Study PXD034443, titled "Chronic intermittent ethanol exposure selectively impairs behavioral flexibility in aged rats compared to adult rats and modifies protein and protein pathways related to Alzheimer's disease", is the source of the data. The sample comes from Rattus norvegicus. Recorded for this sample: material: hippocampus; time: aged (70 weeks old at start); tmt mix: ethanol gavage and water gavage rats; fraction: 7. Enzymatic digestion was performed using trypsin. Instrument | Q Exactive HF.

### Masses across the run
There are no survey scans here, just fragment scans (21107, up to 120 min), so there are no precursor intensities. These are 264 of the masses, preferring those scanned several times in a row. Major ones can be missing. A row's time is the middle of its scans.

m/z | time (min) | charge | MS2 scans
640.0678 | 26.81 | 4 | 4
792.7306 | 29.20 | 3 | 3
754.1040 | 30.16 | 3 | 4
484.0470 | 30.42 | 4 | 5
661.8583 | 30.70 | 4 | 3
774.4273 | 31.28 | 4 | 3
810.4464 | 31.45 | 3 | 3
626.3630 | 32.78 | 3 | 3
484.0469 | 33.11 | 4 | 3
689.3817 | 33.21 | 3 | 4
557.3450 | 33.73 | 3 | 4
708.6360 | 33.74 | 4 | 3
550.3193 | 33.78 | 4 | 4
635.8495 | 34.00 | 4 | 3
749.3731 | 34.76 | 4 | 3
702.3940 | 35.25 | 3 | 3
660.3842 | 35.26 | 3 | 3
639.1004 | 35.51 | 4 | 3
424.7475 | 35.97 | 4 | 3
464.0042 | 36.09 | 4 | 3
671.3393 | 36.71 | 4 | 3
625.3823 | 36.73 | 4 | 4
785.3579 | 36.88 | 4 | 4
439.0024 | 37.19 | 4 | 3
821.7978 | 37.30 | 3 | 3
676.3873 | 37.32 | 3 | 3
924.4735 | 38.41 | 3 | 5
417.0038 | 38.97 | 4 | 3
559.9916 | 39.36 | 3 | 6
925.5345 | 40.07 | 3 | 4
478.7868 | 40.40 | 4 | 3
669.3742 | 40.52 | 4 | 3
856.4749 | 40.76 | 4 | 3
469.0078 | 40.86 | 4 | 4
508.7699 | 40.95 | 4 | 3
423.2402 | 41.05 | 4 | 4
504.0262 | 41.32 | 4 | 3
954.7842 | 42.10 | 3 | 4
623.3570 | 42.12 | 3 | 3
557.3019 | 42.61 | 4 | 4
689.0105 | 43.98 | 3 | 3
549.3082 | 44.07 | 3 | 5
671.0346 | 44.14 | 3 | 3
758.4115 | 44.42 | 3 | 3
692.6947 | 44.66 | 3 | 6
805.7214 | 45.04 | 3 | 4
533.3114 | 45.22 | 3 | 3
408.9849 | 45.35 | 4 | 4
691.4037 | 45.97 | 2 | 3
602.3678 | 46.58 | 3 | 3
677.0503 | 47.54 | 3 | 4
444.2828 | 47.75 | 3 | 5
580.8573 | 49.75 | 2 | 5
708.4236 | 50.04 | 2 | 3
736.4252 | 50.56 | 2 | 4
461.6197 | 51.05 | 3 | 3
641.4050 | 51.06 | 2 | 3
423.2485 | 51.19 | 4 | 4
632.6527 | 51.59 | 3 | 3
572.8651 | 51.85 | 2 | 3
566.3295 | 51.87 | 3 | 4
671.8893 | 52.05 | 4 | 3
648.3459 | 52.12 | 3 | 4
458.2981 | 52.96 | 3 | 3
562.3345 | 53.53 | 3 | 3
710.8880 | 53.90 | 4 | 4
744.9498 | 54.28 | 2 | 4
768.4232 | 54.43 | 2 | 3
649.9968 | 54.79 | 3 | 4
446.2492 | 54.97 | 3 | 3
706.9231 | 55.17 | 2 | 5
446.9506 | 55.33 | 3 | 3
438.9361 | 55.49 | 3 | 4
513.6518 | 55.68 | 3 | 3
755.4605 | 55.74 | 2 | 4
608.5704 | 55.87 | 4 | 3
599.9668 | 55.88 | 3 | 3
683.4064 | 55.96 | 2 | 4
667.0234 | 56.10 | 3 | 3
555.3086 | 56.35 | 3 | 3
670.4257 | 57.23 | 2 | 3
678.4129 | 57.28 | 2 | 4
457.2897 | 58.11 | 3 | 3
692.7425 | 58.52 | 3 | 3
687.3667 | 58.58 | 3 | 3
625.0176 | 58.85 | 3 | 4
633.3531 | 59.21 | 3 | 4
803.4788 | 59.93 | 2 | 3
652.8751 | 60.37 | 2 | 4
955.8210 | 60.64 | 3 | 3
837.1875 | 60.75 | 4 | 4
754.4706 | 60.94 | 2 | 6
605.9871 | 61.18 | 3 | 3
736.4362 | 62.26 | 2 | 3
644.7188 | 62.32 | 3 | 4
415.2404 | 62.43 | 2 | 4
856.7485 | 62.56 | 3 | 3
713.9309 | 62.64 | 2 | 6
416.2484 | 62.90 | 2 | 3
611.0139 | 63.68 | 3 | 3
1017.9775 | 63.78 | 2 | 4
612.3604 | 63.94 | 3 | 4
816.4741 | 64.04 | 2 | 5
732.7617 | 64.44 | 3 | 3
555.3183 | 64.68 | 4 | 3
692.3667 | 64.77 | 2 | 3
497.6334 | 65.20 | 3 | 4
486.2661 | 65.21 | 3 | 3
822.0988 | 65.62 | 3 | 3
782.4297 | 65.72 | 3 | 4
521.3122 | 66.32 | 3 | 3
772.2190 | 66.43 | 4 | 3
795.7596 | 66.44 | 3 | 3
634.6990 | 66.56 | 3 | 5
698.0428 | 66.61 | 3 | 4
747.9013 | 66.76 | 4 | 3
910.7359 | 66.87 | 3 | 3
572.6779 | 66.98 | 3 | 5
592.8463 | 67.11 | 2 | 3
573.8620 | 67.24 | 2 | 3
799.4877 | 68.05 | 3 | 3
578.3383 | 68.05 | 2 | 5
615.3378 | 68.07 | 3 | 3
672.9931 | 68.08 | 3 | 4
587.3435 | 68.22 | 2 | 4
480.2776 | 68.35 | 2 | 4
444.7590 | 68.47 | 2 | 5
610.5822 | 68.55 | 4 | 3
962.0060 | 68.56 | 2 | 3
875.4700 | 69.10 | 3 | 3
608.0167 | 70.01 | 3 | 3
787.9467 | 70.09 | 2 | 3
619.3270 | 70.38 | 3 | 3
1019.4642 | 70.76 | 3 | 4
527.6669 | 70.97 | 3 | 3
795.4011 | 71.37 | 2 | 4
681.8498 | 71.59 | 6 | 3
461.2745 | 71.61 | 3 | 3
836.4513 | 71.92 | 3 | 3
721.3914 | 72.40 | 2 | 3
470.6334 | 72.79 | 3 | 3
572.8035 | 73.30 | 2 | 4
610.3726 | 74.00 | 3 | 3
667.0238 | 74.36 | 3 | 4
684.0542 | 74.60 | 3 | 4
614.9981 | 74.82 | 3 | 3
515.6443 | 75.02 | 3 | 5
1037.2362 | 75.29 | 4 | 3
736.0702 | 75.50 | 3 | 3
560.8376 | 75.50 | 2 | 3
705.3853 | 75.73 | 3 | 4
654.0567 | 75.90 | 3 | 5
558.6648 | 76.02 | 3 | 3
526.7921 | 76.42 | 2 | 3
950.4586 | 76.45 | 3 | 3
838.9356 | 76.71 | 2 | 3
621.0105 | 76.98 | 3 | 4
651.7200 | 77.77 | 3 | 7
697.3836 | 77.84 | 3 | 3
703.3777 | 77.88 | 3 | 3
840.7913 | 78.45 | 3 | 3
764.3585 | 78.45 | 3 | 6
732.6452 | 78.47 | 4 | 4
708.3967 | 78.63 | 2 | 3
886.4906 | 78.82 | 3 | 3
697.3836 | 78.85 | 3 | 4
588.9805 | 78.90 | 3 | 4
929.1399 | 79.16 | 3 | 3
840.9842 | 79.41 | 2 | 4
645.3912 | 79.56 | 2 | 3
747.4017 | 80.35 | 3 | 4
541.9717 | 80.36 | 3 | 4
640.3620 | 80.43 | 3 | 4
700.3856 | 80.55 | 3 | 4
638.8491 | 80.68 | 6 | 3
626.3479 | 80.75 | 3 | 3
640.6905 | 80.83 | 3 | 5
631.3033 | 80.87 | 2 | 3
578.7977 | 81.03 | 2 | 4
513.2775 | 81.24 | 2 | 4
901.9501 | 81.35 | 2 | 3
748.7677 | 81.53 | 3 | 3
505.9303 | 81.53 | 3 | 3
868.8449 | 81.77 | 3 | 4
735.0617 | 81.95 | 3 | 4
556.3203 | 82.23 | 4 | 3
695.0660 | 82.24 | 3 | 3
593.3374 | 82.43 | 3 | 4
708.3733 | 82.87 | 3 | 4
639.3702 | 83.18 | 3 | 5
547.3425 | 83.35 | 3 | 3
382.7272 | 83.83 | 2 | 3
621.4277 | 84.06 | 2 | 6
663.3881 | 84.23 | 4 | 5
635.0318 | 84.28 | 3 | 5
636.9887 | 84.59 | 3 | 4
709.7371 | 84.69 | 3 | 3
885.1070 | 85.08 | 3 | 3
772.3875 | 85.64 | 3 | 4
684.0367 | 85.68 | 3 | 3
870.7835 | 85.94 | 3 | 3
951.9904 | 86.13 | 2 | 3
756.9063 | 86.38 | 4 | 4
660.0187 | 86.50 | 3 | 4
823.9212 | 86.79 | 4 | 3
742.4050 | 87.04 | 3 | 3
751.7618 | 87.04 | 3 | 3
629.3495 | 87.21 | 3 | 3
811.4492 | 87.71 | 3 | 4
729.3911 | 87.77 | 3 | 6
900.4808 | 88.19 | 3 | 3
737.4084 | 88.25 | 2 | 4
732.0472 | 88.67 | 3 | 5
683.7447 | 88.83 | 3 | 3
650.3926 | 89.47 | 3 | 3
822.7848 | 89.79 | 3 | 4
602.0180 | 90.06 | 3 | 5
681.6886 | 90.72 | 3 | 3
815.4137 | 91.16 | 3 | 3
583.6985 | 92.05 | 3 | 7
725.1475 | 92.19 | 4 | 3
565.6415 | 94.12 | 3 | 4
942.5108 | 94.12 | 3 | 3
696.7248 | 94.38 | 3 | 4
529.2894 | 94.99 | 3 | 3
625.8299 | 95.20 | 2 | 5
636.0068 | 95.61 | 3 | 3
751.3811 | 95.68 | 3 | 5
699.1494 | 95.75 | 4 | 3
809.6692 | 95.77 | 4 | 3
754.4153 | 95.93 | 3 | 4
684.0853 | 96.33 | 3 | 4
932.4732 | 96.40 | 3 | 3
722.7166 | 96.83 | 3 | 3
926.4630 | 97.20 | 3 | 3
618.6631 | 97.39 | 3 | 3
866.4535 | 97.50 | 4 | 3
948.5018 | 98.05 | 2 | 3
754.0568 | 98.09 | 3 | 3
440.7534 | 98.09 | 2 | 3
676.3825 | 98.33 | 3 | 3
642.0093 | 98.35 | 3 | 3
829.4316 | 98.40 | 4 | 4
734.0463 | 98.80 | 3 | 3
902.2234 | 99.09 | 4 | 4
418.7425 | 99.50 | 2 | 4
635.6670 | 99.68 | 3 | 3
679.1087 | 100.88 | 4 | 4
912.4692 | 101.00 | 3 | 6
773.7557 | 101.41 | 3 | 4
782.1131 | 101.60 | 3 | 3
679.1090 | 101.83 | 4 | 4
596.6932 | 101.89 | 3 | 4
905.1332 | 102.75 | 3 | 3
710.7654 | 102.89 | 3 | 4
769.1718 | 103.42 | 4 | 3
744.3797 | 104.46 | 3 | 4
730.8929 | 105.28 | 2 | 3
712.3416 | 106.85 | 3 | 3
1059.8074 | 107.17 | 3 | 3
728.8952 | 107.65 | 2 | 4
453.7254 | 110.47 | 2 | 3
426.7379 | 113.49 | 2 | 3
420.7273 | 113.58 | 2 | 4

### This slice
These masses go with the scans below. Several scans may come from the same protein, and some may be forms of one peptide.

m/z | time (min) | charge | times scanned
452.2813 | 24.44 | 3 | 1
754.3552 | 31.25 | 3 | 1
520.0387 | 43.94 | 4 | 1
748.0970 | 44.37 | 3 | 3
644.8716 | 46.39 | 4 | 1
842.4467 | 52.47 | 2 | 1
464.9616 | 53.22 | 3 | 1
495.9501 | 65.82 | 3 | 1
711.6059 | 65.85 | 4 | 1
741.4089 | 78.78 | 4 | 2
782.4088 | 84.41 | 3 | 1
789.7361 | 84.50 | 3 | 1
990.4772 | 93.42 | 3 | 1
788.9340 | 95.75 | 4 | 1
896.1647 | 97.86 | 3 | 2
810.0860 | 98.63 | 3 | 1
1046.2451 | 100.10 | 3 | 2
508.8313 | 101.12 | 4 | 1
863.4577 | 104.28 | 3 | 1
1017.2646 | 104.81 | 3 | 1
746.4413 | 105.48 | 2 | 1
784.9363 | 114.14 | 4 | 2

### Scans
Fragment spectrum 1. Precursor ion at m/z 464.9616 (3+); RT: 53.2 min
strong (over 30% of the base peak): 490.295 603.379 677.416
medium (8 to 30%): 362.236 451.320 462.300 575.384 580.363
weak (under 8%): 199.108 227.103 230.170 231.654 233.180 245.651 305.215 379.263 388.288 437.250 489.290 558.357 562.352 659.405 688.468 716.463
First choice: [+304.2071]-GQILPEK[+304.2071], 99%
Source protein: Microtubule-associated protein 1A (Map1a, P34926)
Assignments: 451.320 y1 +K[+304.2071], 580.363 y2 +E, 677.416 y3 +P, 362.236 b1 +[+304.2071]-G, 490.295 b2 +Q, 603.379 b3 +I, 716.463 b4 +L, 562.352 y2-H2O, 659.405 y3-H2O, 462.300 a2, 575.384 a3, 688.468 a4, 199.108 internal PE-CO, 227.103 internal PE, 305.215 intact tag

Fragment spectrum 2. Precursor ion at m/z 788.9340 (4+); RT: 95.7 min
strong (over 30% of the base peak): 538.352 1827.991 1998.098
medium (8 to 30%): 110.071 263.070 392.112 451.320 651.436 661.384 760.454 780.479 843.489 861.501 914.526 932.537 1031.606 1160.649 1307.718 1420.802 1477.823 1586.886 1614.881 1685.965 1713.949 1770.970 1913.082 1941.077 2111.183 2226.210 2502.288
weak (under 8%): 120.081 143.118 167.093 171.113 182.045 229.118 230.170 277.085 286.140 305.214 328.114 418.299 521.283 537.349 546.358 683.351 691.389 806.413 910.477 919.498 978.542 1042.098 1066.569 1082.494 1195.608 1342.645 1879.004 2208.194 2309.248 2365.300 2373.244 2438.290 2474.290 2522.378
First choice: [+304.2071]-LGADVTAVEFLGHVGGIGIDM[+15.9949]EISK[+304.2071], 99%
Source protein: Dihydrolipoyl dehydrogenase, mitochondrial (Dld, Q6P6R2)
Assignments: 451.320 y1 +K[+304.2071], 538.352 y2 +S, 651.436 y3 +I, 780.479 y4 +E, 418.299 b1 +[+304.2071]-L, 546.358 b3 +GA, 661.384 b4 +D, 760.454 b5 +V, 861.501 b6 +T, 932.537 b7 +A, 1031.606 b8 +V, 1160.649 b9 +E, 1307.718 b10 +F, 1420.802 b11 +L, 1477.823 b12 +G, 1614.881 b13 +H, 1713.949 b14 +V, 1770.970 b15 +G, 1827.991 b16 +G, 1941.077 b17 +I, 1998.098 b18 +G, 2111.183 b19 +I, 2226.210 b20 +D, 2373.244 b21 +M[+15.9949], 2502.288 b22 +E, 978.542 y6-CH4SO, 843.489 b6-H2O, 914.526 b7-H2O, 2208.194 b20-H2O, 2309.248 b21-CH4SO, 2438.290 b22-CH4SO, 1586.886 a13, 1685.965 a14, 1913.082 a17, 2474.290 a22, 143.118 internal AV-CO, 171.113 internal AV, 229.118 internal VE, 263.070 internal DM[+15.9949], 277.085 internal M[+15.9949]E, 286.140 internal ADV, 392.112 internal DM[+15.9949]E, 110.071 Imm-H, 120.081 Imm-F, 305.214 intact tag

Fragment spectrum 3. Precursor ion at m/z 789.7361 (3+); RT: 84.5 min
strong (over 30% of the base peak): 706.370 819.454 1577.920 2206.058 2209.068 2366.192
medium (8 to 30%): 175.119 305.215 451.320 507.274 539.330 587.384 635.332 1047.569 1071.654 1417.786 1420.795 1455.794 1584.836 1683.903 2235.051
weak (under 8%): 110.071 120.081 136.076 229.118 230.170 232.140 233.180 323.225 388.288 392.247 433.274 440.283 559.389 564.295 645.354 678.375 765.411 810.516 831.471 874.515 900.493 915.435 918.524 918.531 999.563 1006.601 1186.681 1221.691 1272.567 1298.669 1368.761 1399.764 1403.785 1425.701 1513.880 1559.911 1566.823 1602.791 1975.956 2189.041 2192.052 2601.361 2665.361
First choice: unknown

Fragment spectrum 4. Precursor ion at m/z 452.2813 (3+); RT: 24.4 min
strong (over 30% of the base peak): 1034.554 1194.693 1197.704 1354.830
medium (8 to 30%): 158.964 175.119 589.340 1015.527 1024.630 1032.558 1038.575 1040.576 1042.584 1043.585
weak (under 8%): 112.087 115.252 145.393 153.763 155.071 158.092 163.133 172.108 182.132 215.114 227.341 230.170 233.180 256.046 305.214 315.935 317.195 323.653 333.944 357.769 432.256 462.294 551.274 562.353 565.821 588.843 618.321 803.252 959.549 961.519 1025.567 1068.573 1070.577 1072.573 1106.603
First choice: [+304.2071]-K[+304.2071]GETVGR, 85%
Source protein: Microtubule-associated protein 1A (Map1a, P34926)
Assignments: 175.119 y1 +R, 432.256 y4 +TVG, 618.321 y6 +GE, 462.294 b3++ +[+304.2071]-K[+304.2071]GE, 1024.630 b4 +T, 562.353 b5++ +V, 158.092 y1-NH3, 215.114 y2-NH3, 1354.830 p, 112.087 Imm-R-NH3, 305.214 intact tag

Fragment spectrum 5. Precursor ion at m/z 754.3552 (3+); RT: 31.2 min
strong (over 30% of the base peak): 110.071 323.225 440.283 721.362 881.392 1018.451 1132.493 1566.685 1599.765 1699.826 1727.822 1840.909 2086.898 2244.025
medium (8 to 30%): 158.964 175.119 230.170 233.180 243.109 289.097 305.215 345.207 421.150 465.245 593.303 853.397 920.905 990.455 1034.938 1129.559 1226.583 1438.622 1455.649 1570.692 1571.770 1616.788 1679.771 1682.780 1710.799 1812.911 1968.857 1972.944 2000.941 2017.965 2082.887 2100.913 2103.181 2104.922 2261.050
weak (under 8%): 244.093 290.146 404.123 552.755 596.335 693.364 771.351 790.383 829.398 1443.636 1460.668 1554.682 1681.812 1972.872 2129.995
First choice: unidentified

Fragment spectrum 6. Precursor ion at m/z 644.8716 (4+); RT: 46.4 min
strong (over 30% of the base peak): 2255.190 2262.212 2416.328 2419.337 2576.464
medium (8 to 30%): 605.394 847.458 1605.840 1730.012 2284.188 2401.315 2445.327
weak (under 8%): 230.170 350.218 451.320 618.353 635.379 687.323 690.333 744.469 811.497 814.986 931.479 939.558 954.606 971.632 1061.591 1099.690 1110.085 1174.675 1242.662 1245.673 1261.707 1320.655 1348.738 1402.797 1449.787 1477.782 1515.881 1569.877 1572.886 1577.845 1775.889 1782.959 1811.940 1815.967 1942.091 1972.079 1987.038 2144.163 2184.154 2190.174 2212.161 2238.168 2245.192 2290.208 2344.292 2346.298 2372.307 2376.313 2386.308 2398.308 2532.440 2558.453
First choice: [+304.2071]-SSRPDTLLSSEQPLRPGK[+304.2071], 99%
Source protein: Microtubule-associated protein 1A (Map1a, P34926)
Assignments: 451.320 y1 +K[+304.2071], 605.394 y3 +PG, 971.632 y6 +PLR, 1099.690 y7 +Q, 1402.797 y10 +SSE, 1515.881 y11 +L, 814.986 y12++ +L, 1730.012 y13 +T, 1942.091 y15 +PD, 635.379 b3 +[+304.2071]-SSR, 847.458 b5 +PD, 1061.591 b7 +TL, 1174.675 b8 +L, 1261.707 b9 +S, 1348.738 b10 +S, 1477.782 b11 +E, 1605.840 b12 +Q, 1815.967 b14 +PL, 1972.079 b15 +R, 744.469 y4-NH3, 954.606 y6-NH3, 618.353 b3-NH3, 931.479 b6-NH3, 1449.787 a11, 1577.845 a12, 2576.464 p

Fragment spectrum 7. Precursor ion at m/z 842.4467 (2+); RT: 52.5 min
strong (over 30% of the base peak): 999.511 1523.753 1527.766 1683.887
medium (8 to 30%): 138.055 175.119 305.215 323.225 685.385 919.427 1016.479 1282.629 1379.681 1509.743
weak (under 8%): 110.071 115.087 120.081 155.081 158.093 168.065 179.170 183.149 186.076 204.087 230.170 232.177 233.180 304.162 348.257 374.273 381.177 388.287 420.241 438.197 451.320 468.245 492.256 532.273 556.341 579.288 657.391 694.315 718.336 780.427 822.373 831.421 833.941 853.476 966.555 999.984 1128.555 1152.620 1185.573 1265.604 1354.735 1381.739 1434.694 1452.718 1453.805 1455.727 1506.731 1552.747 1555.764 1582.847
First choice: [+304.2071]-PPGEPALGEVEER, 99%
Source protein: Microtubule-associated protein 1A (Map1a, P34926)
Assignments: 175.119 y1 +R, 304.162 y2 +E, 532.273 y4 +VE, 718.336 y6 +GE, 831.421 y7 +L, 999.511 y9 +PA, 1128.555 y10 +E, 1185.573 y11 +G, 1282.629 y12 +P, 556.341 b3 +[+304.2071]-PPG, 685.385 b4 +E, 853.476 b6 +PA, 966.555 b7 +L, 1152.620 b9 +GE, 158.093 y1-NH3, 1265.604 y12-NH3, 374.273 a1, 657.391 a4, 833.941 p-NH3++, 1683.887 p, 381.177 internal PGEP, 468.245 internal PALGE, 305.215 intact tag

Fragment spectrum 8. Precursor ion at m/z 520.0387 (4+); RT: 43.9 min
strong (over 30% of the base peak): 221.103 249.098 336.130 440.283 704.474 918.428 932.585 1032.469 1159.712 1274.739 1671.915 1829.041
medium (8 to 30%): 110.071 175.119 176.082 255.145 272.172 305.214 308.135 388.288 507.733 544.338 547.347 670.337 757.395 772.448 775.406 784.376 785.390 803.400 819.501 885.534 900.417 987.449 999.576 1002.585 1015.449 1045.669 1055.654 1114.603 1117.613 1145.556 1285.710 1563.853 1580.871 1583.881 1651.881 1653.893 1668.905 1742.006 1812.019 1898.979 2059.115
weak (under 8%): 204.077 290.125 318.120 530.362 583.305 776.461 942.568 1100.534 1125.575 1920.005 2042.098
First choice: [+304.2071]-Q[-17.0265]HSYDNILDK[+304.2071]PR, 70%
Source protein: Glutamate receptor ionotropic, NMDA 2A (Grin2a, Q00959), if the peptide is right
Assignments: 175.119 y1 +R, 272.172 y2 +P, 704.474 y3 +K[+304.2071], 819.501 y4 +D, 932.585 y5 +L, 1045.669 y6 +I, 1159.712 y7 +N, 1274.739 y8 +D, 803.400 b4, 918.428 b5 +D, 1032.469 b6 +N, 1145.556 b7 +I, 255.145 y2-NH3, 785.390 b4-H2O, 900.417 b5-H2O, 1015.449 b6-NH3, 507.733 b6-H2O++, 775.406 a4, 110.071 Imm-H, 305.214 intact tag

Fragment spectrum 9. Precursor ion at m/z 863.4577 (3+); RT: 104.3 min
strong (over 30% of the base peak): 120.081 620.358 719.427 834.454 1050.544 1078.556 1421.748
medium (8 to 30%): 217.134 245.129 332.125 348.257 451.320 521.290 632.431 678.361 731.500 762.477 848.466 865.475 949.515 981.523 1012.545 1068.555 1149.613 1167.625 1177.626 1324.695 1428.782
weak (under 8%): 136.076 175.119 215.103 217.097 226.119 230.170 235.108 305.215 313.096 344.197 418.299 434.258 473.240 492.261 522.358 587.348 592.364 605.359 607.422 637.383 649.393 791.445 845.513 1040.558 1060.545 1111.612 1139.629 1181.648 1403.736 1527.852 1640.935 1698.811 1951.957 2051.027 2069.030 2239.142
First choice: [+304.2071]-SEVVDFSVPFVETGISVMVSR, 99%
Source protein: Glutamate receptor ionotropic, NMDA 2A (Grin2a, Q00959)
Assignments: 175.119 y1 +R, 492.261 y4 +MVS, 678.361 y6 +SV, 791.445 y7 +I, 848.466 y8 +G, 949.515 y9 +T, 1078.556 y10 +E, 1177.626 y11 +V, 1324.695 y12 +F, 1421.748 y13 +P, 521.290 b2 +[+304.2071]-SE, 620.358 b3 +V, 719.427 b4 +V, 834.454 b5 +D, 981.523 b6 +F, 1068.555 b7 +S, 1167.625 b8 +V, 344.197 y3-NH3, 1060.545 y10-H2O, 1403.736 y13-H2O, 1050.544 b7-H2O, 1149.613 b8-H2O, 592.364 a3, 1040.558 a7, 1139.629 a8, 215.103 internal VD, 217.097 internal FS-H2O, 217.134 internal PF-CO, 235.108 internal FS, 245.129 internal PF, 473.240 internal PFVE, 120.081 Imm-F, 305.215 intact tag

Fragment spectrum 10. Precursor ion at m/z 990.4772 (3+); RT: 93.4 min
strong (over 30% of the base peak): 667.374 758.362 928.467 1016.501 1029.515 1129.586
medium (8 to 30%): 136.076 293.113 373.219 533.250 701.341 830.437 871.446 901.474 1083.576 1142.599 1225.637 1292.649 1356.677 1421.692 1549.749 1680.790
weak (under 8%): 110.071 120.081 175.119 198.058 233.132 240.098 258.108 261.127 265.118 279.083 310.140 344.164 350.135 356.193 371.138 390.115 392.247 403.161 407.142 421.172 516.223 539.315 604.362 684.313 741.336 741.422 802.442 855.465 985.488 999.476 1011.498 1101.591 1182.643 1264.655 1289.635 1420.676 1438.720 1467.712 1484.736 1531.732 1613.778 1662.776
First choice: [+304.2071]-SFQYADIYEQMM[+15.9949]LTGLGPAC[+57.0215]PTR, 99%
Source protein: Microtubule-associated protein 1A (Map1a, P34926)
Assignments: 175.119 y1 +R, 373.219 y3 +PT, 533.250 y4 +C[+57.0215], 701.341 y6 +PA, 758.362 y7 +G, 871.446 y8 +L, 928.467 y9 +G, 1029.515 y10 +T, 1142.599 y11 +L, 1289.635 y12 +M[+15.9949], 1420.676 y13 +M, 392.247 b1 +[+304.2071]-S, 539.315 b2 +F, 667.374 b3 +Q, 830.437 b4 +Y, 901.474 b5 +A, 1016.501 b6 +D, 1129.586 b7 +I, 1292.649 b8 +Y, 1421.692 b9 +E, 1549.749 b10 +Q, 1680.790 b11 +M, 356.193 y3-NH3, 516.223 y4-NH3, 684.313 y6-NH3, 741.336 y7-NH3, 1011.498 y10-H2O, 1225.637 y12-CH4SO, 1356.677 y13-CH4SO, 1484.736 y14-CH4SO, 1613.778 y15-CH4SO, 999.476 b6-NH3, 1531.732 b10-H2O, 1662.776 b11-H2O, 802.442 a4, 1101.591 a7, 1264.655 a8, 233.132 internal M[+15.9949]L-CO, 240.098 internal EQ-H2O, 258.108 internal EQ, 261.127 internal M[+15.9949]L, 265.118 internal YE-CO, 279.083 internal MM[+15.9949], 293.113 internal YE, 350.135 internal YAD, 403.161 internal YEQ-H2O, 407.142 internal QMM[+15.9949], 421.172 internal YEQ, 120.081 Imm-F, 136.076 Imm-Y

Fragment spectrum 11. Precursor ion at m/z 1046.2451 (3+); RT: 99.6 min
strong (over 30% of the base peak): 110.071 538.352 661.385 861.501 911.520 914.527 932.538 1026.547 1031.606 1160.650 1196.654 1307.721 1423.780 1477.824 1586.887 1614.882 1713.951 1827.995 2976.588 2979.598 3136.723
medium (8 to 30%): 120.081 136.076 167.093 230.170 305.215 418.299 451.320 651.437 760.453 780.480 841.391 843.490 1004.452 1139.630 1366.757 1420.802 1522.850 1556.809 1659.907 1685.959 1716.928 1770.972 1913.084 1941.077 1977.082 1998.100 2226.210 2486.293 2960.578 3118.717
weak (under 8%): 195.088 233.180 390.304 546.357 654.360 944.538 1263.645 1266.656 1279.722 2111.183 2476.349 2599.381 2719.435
Compared with scan 2, this peptide measures about 15.99 Da lighter. The peaks in common include that scan's b17, b18, b19, b20, y1, y2, y3 and y4. Moved by the same mass: that scan's b22 to 2486.293.
First choice: [+304.2071]-LGADVTAVEFLGHVGGIGIDMEISK[+304.2071], 99%
Source protein: Dihydrolipoyl dehydrogenase, mitochondrial (Dld, Q6P6R2)
Assignments: 451.320 y1 +K[+304.2071], 538.352 y2 +S, 651.437 y3 +I, 780.480 y4 +E, 911.520 y5 +M, 1026.547 y6 +D, 1139.630 y7 +I, 1196.654 y8 +G, 1366.757 y10 +GI, 1423.780 y11 +G, 1522.850 y12 +V, 1659.907 y13 +H, 1716.928 y14 +G, 1977.082 y16 +FL, 2476.349 y21, 2719.435 y24 +GAD, 418.299 b1 +[+304.2071]-L, 546.357 b3 +GA, 661.385 b4 +D, 760.453 b5 +V, 861.501 b6 +T, 932.538 b7 +A, 1031.606 b8 +V, 1160.650 b9 +E, 1307.721 b10 +F, 1420.802 b11 +L, 1477.824 b12 +G, 1614.882 b13 +H, 1713.951 b14 +V, 1770.972 b15 +G, 1827.995 b16 +G, 1941.077 b17 +I, 1998.100 b18 +G, 2111.183 b19 +I, 2226.210 b20 +D, 2486.293 b22 +ME, 2599.381 b23 +I, 843.490 b6-H2O, 914.527 b7-H2O, 390.304 a1, 1279.722 a10, 1586.887 a13, 1685.959 a14, 1913.084 a17, 3136.723 p, 167.093 internal GH-CO, 195.088 internal GH, 110.071 Imm-H, 120.081 Imm-F, 305.215 intact tag

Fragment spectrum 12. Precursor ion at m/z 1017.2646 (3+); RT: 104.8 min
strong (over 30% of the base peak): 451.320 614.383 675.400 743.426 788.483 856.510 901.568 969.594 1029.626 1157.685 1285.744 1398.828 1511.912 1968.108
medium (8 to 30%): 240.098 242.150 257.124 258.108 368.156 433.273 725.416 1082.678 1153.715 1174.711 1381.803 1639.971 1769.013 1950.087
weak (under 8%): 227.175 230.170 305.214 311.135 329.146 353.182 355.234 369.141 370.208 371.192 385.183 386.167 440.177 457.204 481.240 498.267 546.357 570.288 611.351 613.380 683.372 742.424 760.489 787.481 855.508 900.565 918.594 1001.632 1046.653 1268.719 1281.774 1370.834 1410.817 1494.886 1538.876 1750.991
First choice: [+304.2071]-QLEILQQQLLQEQALLLEYK[+304.2071], 99%
Source protein: non-specific serine/threonine protein kinase (Mink1, A0A0G2JV77)
Assignments: 451.320 y1 +K[+304.2071], 614.383 y2 +Y, 743.426 y3 +E, 856.510 y4 +L, 969.594 y5 +L, 1082.678 y6 +L, 1153.715 y7 +A, 1281.774 y8 +Q, 1410.817 y9 +E, 1538.876 y10 +Q, 433.273 b1 +[+304.2071]-Q, 546.357 b2 +L, 675.400 b3 +E, 788.483 b4 +I, 901.568 b5 +L, 1029.626 b6 +Q, 1157.685 b7 +Q, 1285.744 b8 +Q, 1398.828 b9 +L, 1511.912 b10 +L, 1639.971 b11 +Q, 1769.013 b12 +E, 1968.108 b14 +QA, 725.416 y3-H2O, 1268.719 b8-NH3, 1381.803 b9-NH3, 1494.886 b10-NH3, 1750.991 b12-H2O, 1950.087 b14-H2O, 760.489 a4, 1001.632 a6, 1370.834 a9, 227.175 internal IL, 240.098 internal QE-H2O, 242.150 internal LQ, 257.124 internal QQ, 258.108 internal QE, 311.135 internal EQA-H2O, 329.146 internal EQA, 353.182 internal LQE-H2O, 355.234 internal ILQ, 368.156 internal QEQ-H2O, 370.208 internal LQQ, 371.192 internal LQE, 385.183 internal QQQ, 386.167 internal QEQ, 457.204 internal QEQA, 498.267 internal LQQQ, 305.214 intact tag

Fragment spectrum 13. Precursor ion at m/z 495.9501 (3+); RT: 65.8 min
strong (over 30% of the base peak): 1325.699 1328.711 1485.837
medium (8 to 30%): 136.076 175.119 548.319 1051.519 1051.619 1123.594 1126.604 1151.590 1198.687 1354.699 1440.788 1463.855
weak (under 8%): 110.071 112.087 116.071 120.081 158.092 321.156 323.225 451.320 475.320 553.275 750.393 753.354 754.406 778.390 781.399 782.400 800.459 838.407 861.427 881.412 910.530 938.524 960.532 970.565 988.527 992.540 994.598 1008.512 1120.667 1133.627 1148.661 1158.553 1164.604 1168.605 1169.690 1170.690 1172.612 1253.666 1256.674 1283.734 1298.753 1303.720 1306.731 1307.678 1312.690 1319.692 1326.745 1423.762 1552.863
First choice: [+304.2071]-LGIQAEPLYR with a sodium ion in place of a proton (+21.982 Da); the site is not settled, 40%
Source protein: Microtubule-associated protein 1A (Map1a, P34926), if the peptide is right
Assignments: 175.119 y1 +R, 548.319 y4 +PLY, 475.320 b2 +[+304.2071]-LG, 938.524 b6, 1148.661 b8 +PL, 158.092 y1-NH3, 321.156 y2-NH3, 753.354 y6-NH3, 881.412 y7-NH3, 1051.519 y9-NH3, 910.530 a6, 1120.667 a8, 1485.837 p, 112.087 Imm-R-NH3, 136.076 Imm-Y

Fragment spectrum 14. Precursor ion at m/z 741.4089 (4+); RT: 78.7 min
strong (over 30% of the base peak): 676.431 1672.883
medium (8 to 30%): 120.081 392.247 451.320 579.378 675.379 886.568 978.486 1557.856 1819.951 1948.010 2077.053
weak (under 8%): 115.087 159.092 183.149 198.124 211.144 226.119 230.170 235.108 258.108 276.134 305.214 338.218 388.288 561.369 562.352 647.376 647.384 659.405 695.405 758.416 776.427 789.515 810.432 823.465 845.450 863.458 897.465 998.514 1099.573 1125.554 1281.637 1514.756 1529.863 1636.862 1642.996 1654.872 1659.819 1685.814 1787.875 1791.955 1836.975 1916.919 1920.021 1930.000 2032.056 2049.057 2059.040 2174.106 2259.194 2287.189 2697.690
First choice: [+304.2071]-SPWTSDFK[+304.2071]DFQEPLPQK[+304.2071], 99%
Source protein: Microtubule-associated protein 1A (Map1a, P34926)
Assignments: 451.320 y1 +K[+304.2071], 579.378 y2 +Q, 676.431 y3 +P, 789.515 y4 +L, 886.568 y5 +P, 392.247 b1 +[+304.2071]-S, 675.379 b3 +PW, 776.427 b4 +T, 863.458 b5 +S, 978.486 b6 +D, 1125.554 b7 +F, 1557.856 b8 +K[+304.2071], 1672.883 b9 +D, 1819.951 b10 +F, 1948.010 b11 +Q, 2077.053 b12 +E, 2174.106 b13 +P, 2287.189 b14 +L, 561.369 y2-H2O, 562.352 y2-NH3, 659.405 y3-NH3, 758.416 b4-H2O, 845.450 b5-H2O, 1654.872 b9-H2O, 1930.000 b11-H2O, 2059.040 b12-H2O, 647.384 a3, 1529.863 a8, 1791.955 a10, 1920.021 a11, 2049.057 a12, 2259.194 a14, 183.149 internal PL-CO, 198.124 internal PQ-CO, 211.144 internal PL, 226.119 internal PQ, 258.108 internal QE, 276.134 internal FQ, 695.405 internal DFK[+304.2071], 810.432 internal DFK[+304.2071]D, 823.465 internal K[+304.2071]DFQ, 120.081 Imm-F, 159.092 Imm-W, 305.214 intact tag

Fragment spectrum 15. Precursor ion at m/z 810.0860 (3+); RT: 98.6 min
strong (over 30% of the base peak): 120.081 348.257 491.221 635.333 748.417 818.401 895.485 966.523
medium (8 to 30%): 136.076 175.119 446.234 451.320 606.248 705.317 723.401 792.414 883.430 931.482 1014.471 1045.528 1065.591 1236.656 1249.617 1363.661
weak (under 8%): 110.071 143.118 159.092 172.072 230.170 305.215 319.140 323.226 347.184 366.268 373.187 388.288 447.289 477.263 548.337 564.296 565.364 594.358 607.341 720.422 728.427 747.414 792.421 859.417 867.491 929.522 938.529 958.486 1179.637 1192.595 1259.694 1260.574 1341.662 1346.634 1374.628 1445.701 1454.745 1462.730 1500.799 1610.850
First choice: [+304.2071]-GDSALFAVNGFNILVDGGSDR, 99%
Source protein: Microtubule-associated protein 1A (Map1a, P34926)
Assignments: 175.119 y1 +R, 491.221 y5, 606.248 y6 +D, 705.317 y7 +V, 818.401 y8 +L, 931.482 y9 +I, 1045.528 y10 +N, 1192.595 y11 +F, 1249.617 y12 +G, 1363.661 y13 +N, 1462.730 y14 +V, 477.263 b2 +[+304.2071]-GD, 564.296 b3 +S, 635.333 b4 +A, 748.417 b5 +L, 895.485 b6 +F, 966.523 b7 +A, 1065.591 b8 +V, 1179.637 b9 +N, 1236.656 b10 +G, 1610.850 b13 +FNI, 1346.634 y13-NH3, 1445.701 y14-NH3, 607.341 a4, 720.422 a5, 867.491 a6, 938.529 a7, 172.072 internal NG, 319.140 internal NGF, 120.081 Imm-F, 305.215 intact tag

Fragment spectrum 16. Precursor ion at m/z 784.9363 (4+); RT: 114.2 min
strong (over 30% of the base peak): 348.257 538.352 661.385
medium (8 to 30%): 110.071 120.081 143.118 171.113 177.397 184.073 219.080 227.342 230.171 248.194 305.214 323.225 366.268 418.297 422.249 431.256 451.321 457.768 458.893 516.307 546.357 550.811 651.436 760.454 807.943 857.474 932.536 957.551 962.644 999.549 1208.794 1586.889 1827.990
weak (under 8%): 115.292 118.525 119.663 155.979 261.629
Same neutral mass as scan 11, at another charge, but 15 min later. Recurring here: scan 11's b3, b4, b5, b7, b16, y1, y2 and y3.
First choice: [+304.2071]-LGADVTAVEFLGHVGGIGIDMEISK[+304.2071], 99%
Source protein: Dihydrolipoyl dehydrogenase, mitochondrial (Dld, Q6P6R2)
Assignments: 451.321 y1 +K[+304.2071], 538.352 y2 +S, 651.436 y3 +I, 418.297 b1 +[+304.2071]-L, 546.357 b3 +GA, 661.385 b4 +D, 760.454 b5 +V, 932.536 b7 +TA, 807.943 b13++, 857.474 b14++ +V, 1827.990 b16 +GG, 999.549 b18++ +IG, 143.118 internal AV-CO, 171.113 internal AV, 110.071 Imm-H, 120.081 Imm-F, 305.214 intact tag

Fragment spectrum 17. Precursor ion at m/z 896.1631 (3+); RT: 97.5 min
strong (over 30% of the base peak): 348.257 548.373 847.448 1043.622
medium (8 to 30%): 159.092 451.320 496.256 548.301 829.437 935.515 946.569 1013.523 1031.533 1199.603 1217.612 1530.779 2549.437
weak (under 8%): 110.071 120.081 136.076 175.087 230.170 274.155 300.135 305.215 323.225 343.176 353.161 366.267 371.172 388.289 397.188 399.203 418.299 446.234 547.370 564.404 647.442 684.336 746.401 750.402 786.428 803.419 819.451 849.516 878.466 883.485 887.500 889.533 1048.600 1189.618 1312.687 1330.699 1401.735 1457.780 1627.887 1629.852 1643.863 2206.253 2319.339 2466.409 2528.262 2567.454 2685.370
First choice: [+304.2071]-NEPTTPSWLAEIPPW[+15.9949]VPK[+304.2071], 75%
Source protein: Microtubule-associated protein 1A (Map1a, P34926), if the peptide is right
Assignments: 451.320 y1 +K[+304.2071], 548.373 y2 +P, 647.442 y3 +V, 849.516 y4 +W[+15.9949], 946.569 y5 +P, 1043.622 y6 +P, 548.301 b2 +[+304.2071]-NE, 746.401 b4 +PT, 847.448 b5 +T, 1031.533 b7 +PS, 1217.612 b8 +W, 1330.699 b9 +L, 1401.735 b10 +A, 1530.779 b11 +E, 1643.863 b12 +I, 829.437 b5-H2O, 1013.523 b7-H2O, 1199.603 b8-H2O, 1312.687 b9-H2O, 819.451 a5, 1189.618 a8, 300.135 internal PW[+15.9949], 353.161 internal PSW-H2O, 371.172 internal PSW, 397.188 internal PPW[+15.9949], 399.203 internal PW[+15.9949]V, 496.256 internal PPW[+15.9949]V, 684.336 internal PSWLAE, 159.092 Imm-W, 305.215 intact tag

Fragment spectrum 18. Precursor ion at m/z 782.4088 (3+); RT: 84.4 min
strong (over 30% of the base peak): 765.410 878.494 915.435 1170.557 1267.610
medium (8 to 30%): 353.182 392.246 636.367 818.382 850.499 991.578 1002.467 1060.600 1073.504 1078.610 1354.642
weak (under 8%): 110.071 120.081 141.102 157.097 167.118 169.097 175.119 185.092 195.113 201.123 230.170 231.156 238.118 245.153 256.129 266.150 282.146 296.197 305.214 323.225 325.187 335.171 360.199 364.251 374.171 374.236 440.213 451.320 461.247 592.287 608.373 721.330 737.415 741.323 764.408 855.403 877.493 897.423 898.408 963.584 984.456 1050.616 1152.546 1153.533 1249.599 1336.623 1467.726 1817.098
First choice: [+304.2071]-SPFEIISPPASPPEMTGQR, 99%
Source protein: Microtubule-associated protein 1A (Map1a, P34926)
Assignments: 175.119 y1 +R, 360.199 y3 +GQ, 461.247 y4 +T, 592.287 y5 +M, 721.330 y6 +E, 818.382 y7 +P, 915.435 y8 +P, 1002.467 y9 +S, 1073.504 y10 +A, 1170.557 y11 +P, 1267.610 y12 +P, 1354.642 y13 +S, 1467.726 y14 +I, 392.246 b1 +[+304.2071]-S, 636.367 b3 +PF, 765.410 b4 +E, 878.494 b5 +I, 991.578 b6 +I, 1078.610 b7 +S, 897.423 y8-H2O, 898.408 y8-NH3, 984.456 y9-H2O, 1152.546 y11-H2O, 1153.533 y11-NH3, 1249.599 y12-H2O, 1336.623 y13-H2O, 1060.600 b7-H2O, 364.251 a1, 608.373 a3, 737.415 a4, 850.499 a5, 963.584 a6, 1050.616 a7, 141.102 internal PA-CO, 157.097 internal SP-CO, 167.118 internal PP-CO, 169.097 internal PA, 185.092 internal SP, 195.113 internal PP, 201.123 internal IS, 238.118 internal PAS-H2O, 256.129 internal PAS, 266.150 internal PPA, 282.146 internal SPP, 353.182 internal SPPA, 374.171 internal PFE, 120.081 Imm-F, 305.214 intact tag

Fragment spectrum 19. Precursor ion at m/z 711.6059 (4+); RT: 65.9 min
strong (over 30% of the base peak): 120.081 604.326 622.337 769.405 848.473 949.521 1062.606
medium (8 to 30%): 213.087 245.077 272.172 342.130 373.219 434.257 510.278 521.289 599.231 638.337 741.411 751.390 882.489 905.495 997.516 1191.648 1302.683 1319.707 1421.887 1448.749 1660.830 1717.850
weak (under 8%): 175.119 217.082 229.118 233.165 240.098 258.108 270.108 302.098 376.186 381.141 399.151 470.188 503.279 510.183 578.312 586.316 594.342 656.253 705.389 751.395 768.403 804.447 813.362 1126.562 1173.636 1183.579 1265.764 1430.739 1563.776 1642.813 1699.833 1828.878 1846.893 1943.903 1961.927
First choice: [+304.2071]-ESTFLDEGPDEQEITPLQHTPR, 99%
Source protein: Microtubule-associated protein 1A (Map1a, P34926)
Assignments: 175.119 y1 +R, 272.172 y2 +P, 373.219 y3 +T, 510.278 y4 +H, 638.337 y5 +Q, 848.473 y7 +PL, 949.521 y8 +T, 1062.606 y9 +I, 1191.648 y10 +E, 1319.707 y11 +Q, 1448.749 y12 +E, 1563.776 y13 +D, 1660.830 y14 +P, 1717.850 y15 +G, 1846.893 y16 +E, 1961.927 y17 +D, 434.257 b1 +[+304.2071]-E, 521.289 b2 +S, 622.337 b3 +T, 769.405 b4 +F, 882.489 b5 +L, 997.516 b6 +D, 1126.562 b7 +E, 1183.579 b8 +G, 1173.636 y10-H2O, 1302.683 y11-NH3, 1430.739 y12-H2O, 1642.813 y14-H2O, 1699.833 y15-H2O, 1828.878 y16-H2O, 1943.903 y17-H2O, 503.279 b2-H2O, 604.326 b3-H2O, 751.395 b4-H2O, 594.342 a3, 741.411 a4, 213.087 internal PD, 217.082 internal DE-CO, 229.118 internal LD, 240.098 internal EQ-H2O, 245.077 internal DE, 258.108 internal EQ, 270.108 internal GPD, 302.098 internal DEG, 342.130 internal PDE, 376.186 internal FLD, 399.151 internal DEGP, 470.188 internal PDEQ, 599.231 internal PDEQE, 120.081 Imm-F

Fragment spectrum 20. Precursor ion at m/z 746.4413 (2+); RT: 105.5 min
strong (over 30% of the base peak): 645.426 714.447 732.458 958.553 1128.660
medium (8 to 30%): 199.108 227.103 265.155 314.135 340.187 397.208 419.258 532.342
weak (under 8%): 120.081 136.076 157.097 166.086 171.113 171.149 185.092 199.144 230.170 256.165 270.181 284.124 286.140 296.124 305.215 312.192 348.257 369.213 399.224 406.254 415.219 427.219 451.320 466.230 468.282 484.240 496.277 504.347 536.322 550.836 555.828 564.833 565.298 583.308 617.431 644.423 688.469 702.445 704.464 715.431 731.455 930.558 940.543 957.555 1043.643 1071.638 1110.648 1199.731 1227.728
First choice: [+304.2071]-NLISPELGVVF, 99%
Source protein: Microtubule-associated protein 1A (Map1a, P34926)
Assignments: 166.086 y1 +F, 265.155 y2 +V, 419.258 b1 +[+304.2071]-N, 532.342 b2 +L, 645.426 b3 +I, 732.458 b4 +S, 958.553 b6 +PE, 1071.638 b7 +L, 1128.660 b8 +G, 1227.728 b9 +V, 714.447 b4-H2O, 715.431 b4-NH3, 940.543 b6-H2O, 1110.648 b8-H2O, 504.347 a2, 617.431 a3, 704.464 a4, 930.558 a6, 1043.643 a7, 1199.731 a9, 157.097 internal GV, 171.113 internal LG, 171.149 internal VV-CO, 185.092 internal SP, 199.108 internal PE-CO, 199.144 internal VV, 227.103 internal PE, 256.165 internal GVV, 270.181 internal LGV, 296.124 internal SPE-H2O, 314.135 internal SPE, 340.187 internal PEL, 397.208 internal PELG, 399.224 internal ELGV, 427.219 internal ISPE, 496.277 internal PELGV, 120.081 Imm-F, 305.215 intact tag

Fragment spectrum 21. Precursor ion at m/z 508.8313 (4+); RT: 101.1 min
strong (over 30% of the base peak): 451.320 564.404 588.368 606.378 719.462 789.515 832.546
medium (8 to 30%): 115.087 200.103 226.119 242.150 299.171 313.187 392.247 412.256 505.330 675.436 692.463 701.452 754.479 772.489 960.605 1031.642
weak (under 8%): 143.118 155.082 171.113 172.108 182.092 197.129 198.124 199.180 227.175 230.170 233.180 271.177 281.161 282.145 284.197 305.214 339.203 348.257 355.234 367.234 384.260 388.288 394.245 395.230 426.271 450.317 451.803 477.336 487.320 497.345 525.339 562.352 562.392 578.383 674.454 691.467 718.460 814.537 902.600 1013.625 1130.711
First choice: [+304.2071]-SLTLLQAVLPQIK[+304.2071], 99%
Source protein: Rho GTPase-activating protein 44 (Arhgap44, F1LQX4)
Assignments: 451.320 y1 +K[+304.2071], 564.404 y2 +I, 692.463 y3 +Q, 789.515 y4 +P, 902.600 y5 +L, 451.803 y5++, 392.247 b1 +[+304.2071]-S, 505.330 b2 +L, 606.378 b3 +T, 719.462 b4 +L, 832.546 b5 +L, 960.605 b6 +Q, 1031.642 b7 +A, 1130.711 b8 +V, 674.454 y3-H2O, 675.436 y3-NH3, 772.489 y4-NH3, 487.320 b2-H2O, 588.368 b3-H2O, 701.452 b4-H2O, 814.537 b5-H2O, 1013.625 b7-H2O, 477.336 a2, 578.383 a3, 691.467 a4, 143.118 internal AV-CO, 171.113 internal AV, 172.108 internal QA-CO, 198.124 internal PQ-CO, 199.180 internal LL-CO, 200.103 internal QA, 226.119 internal PQ, 227.175 internal LL, 242.150 internal LQ, 284.197 internal AVL, 299.171 internal QAV, 313.187 internal LQA, 339.203 internal LPQ, 355.234 internal LLQ, 412.256 internal LQAV, 426.271 internal LLQA, 305.214 intact tag

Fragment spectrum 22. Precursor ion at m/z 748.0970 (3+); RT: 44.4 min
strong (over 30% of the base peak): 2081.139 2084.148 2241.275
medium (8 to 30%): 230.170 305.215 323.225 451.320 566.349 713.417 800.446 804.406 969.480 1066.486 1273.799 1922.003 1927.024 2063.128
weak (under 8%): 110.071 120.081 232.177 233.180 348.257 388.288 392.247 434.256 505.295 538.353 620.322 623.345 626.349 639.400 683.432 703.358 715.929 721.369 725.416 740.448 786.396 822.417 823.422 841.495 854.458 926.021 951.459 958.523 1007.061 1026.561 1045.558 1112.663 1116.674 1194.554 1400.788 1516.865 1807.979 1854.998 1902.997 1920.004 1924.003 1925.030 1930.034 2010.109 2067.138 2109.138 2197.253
First choice: [+304.2071]-SSFVEDK[+304.2071]TTTSK[+304.2071], 99%
Source protein: Microtubule-associated protein 1A (Map1a, P34926)
Assignments: 451.320 y1 +K[+304.2071], 538.353 y2 +S, 639.400 y3 +T, 740.448 y4 +T, 841.495 y5 +T, 1273.799 y6 +K[+304.2071], 926.021 y11++, 392.247 b1 +[+304.2071]-S, 626.349 b3 +SF, 725.416 b4 +V, 854.458 b5 +E, 969.480 b6 +D, 120.081 Imm-F, 305.215 intact tag

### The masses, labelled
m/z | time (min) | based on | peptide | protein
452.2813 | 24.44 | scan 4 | [+304.2071]-K[+304.2071]GETVGR | Map1a
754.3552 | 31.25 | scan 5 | unassigned | -
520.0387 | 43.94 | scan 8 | [+304.2071]-Q[-17.0265]HSYDNILDK[+304.2071]PR (uncertain) | Grin2a, if the peptide is right
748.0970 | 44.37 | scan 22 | [+304.2071]-SSFVEDK[+304.2071]TTTSK[+304.2071] | Map1a
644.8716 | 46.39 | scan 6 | [+304.2071]-SSRPDTLLSSEQPLRPGK[+304.2071] | Map1a
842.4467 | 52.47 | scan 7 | [+304.2071]-PPGEPALGEVEER | Map1a
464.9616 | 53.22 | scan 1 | [+304.2071]-GQILPEK[+304.2071] | Map1a
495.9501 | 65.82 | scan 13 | [+304.2071]-LGIQAEPLYR + a sodium ion in place of a proton (+21.982 Da) (site open) (only a guess) | Map1a, if the peptide is right
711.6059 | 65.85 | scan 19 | [+304.2071]-ESTFLDEGPDEQEITPLQHTPR | Map1a
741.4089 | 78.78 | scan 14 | [+304.2071]-SPWTSDFK[+304.2071]DFQEPLPQK[+304.2071] | Map1a
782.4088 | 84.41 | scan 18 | [+304.2071]-SPFEIISPPASPPEMTGQR | Map1a
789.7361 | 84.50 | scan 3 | unassigned | -
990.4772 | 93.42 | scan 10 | [+304.2071]-SFQYADIYEQMM[+15.9949]LTGLGPAC[+57.0215]PTR | Map1a
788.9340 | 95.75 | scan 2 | [+304.2071]-LGADVTAVEFLGHVGGIGIDM[+15.9949]EISK[+304.2071] | Dld
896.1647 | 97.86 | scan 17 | [+304.2071]-NEPTTPSWLAEIPPW[+15.9949]VPK[+304.2071] (uncertain) | Map1a, if the peptide is right
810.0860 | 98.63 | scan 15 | [+304.2071]-GDSALFAVNGFNILVDGGSDR | Map1a
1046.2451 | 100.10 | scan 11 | [+304.2071]-LGADVTAVEFLGHVGGIGIDMEISK[+304.2071] | Dld
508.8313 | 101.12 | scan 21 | [+304.2071]-SLTLLQAVLPQIK[+304.2071] | Arhgap44
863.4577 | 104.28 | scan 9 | [+304.2071]-SEVVDFSVPFVETGISVMVSR | Grin2a
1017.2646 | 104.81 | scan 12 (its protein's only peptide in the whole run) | [+304.2071]-QLEILQQQLLQEQALLLEYK[+304.2071] | Mink1 (rests on one peptide)
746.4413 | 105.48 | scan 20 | [+304.2071]-NLISPELGVVF | Map1a
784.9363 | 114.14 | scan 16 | [+304.2071]-LGADVTAVEFLGHVGGIGIDMEISK[+304.2071] | Dld

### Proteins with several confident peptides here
- Scans 1, 4, 6, 7, 10, 14, 15, 18, 19, 20 and 22: 11 peptides of Microtubule-associated protein 1A (Map1a, P34926). These scans cover residues 48-68, 126-136, 922-928, 965-977, 1339-1345, 1549-1560, 1693-1731, 1757-1775, 1930-1952 and 2375-2392 of its 2774 residues. Scans 13 and 17 may belong here too.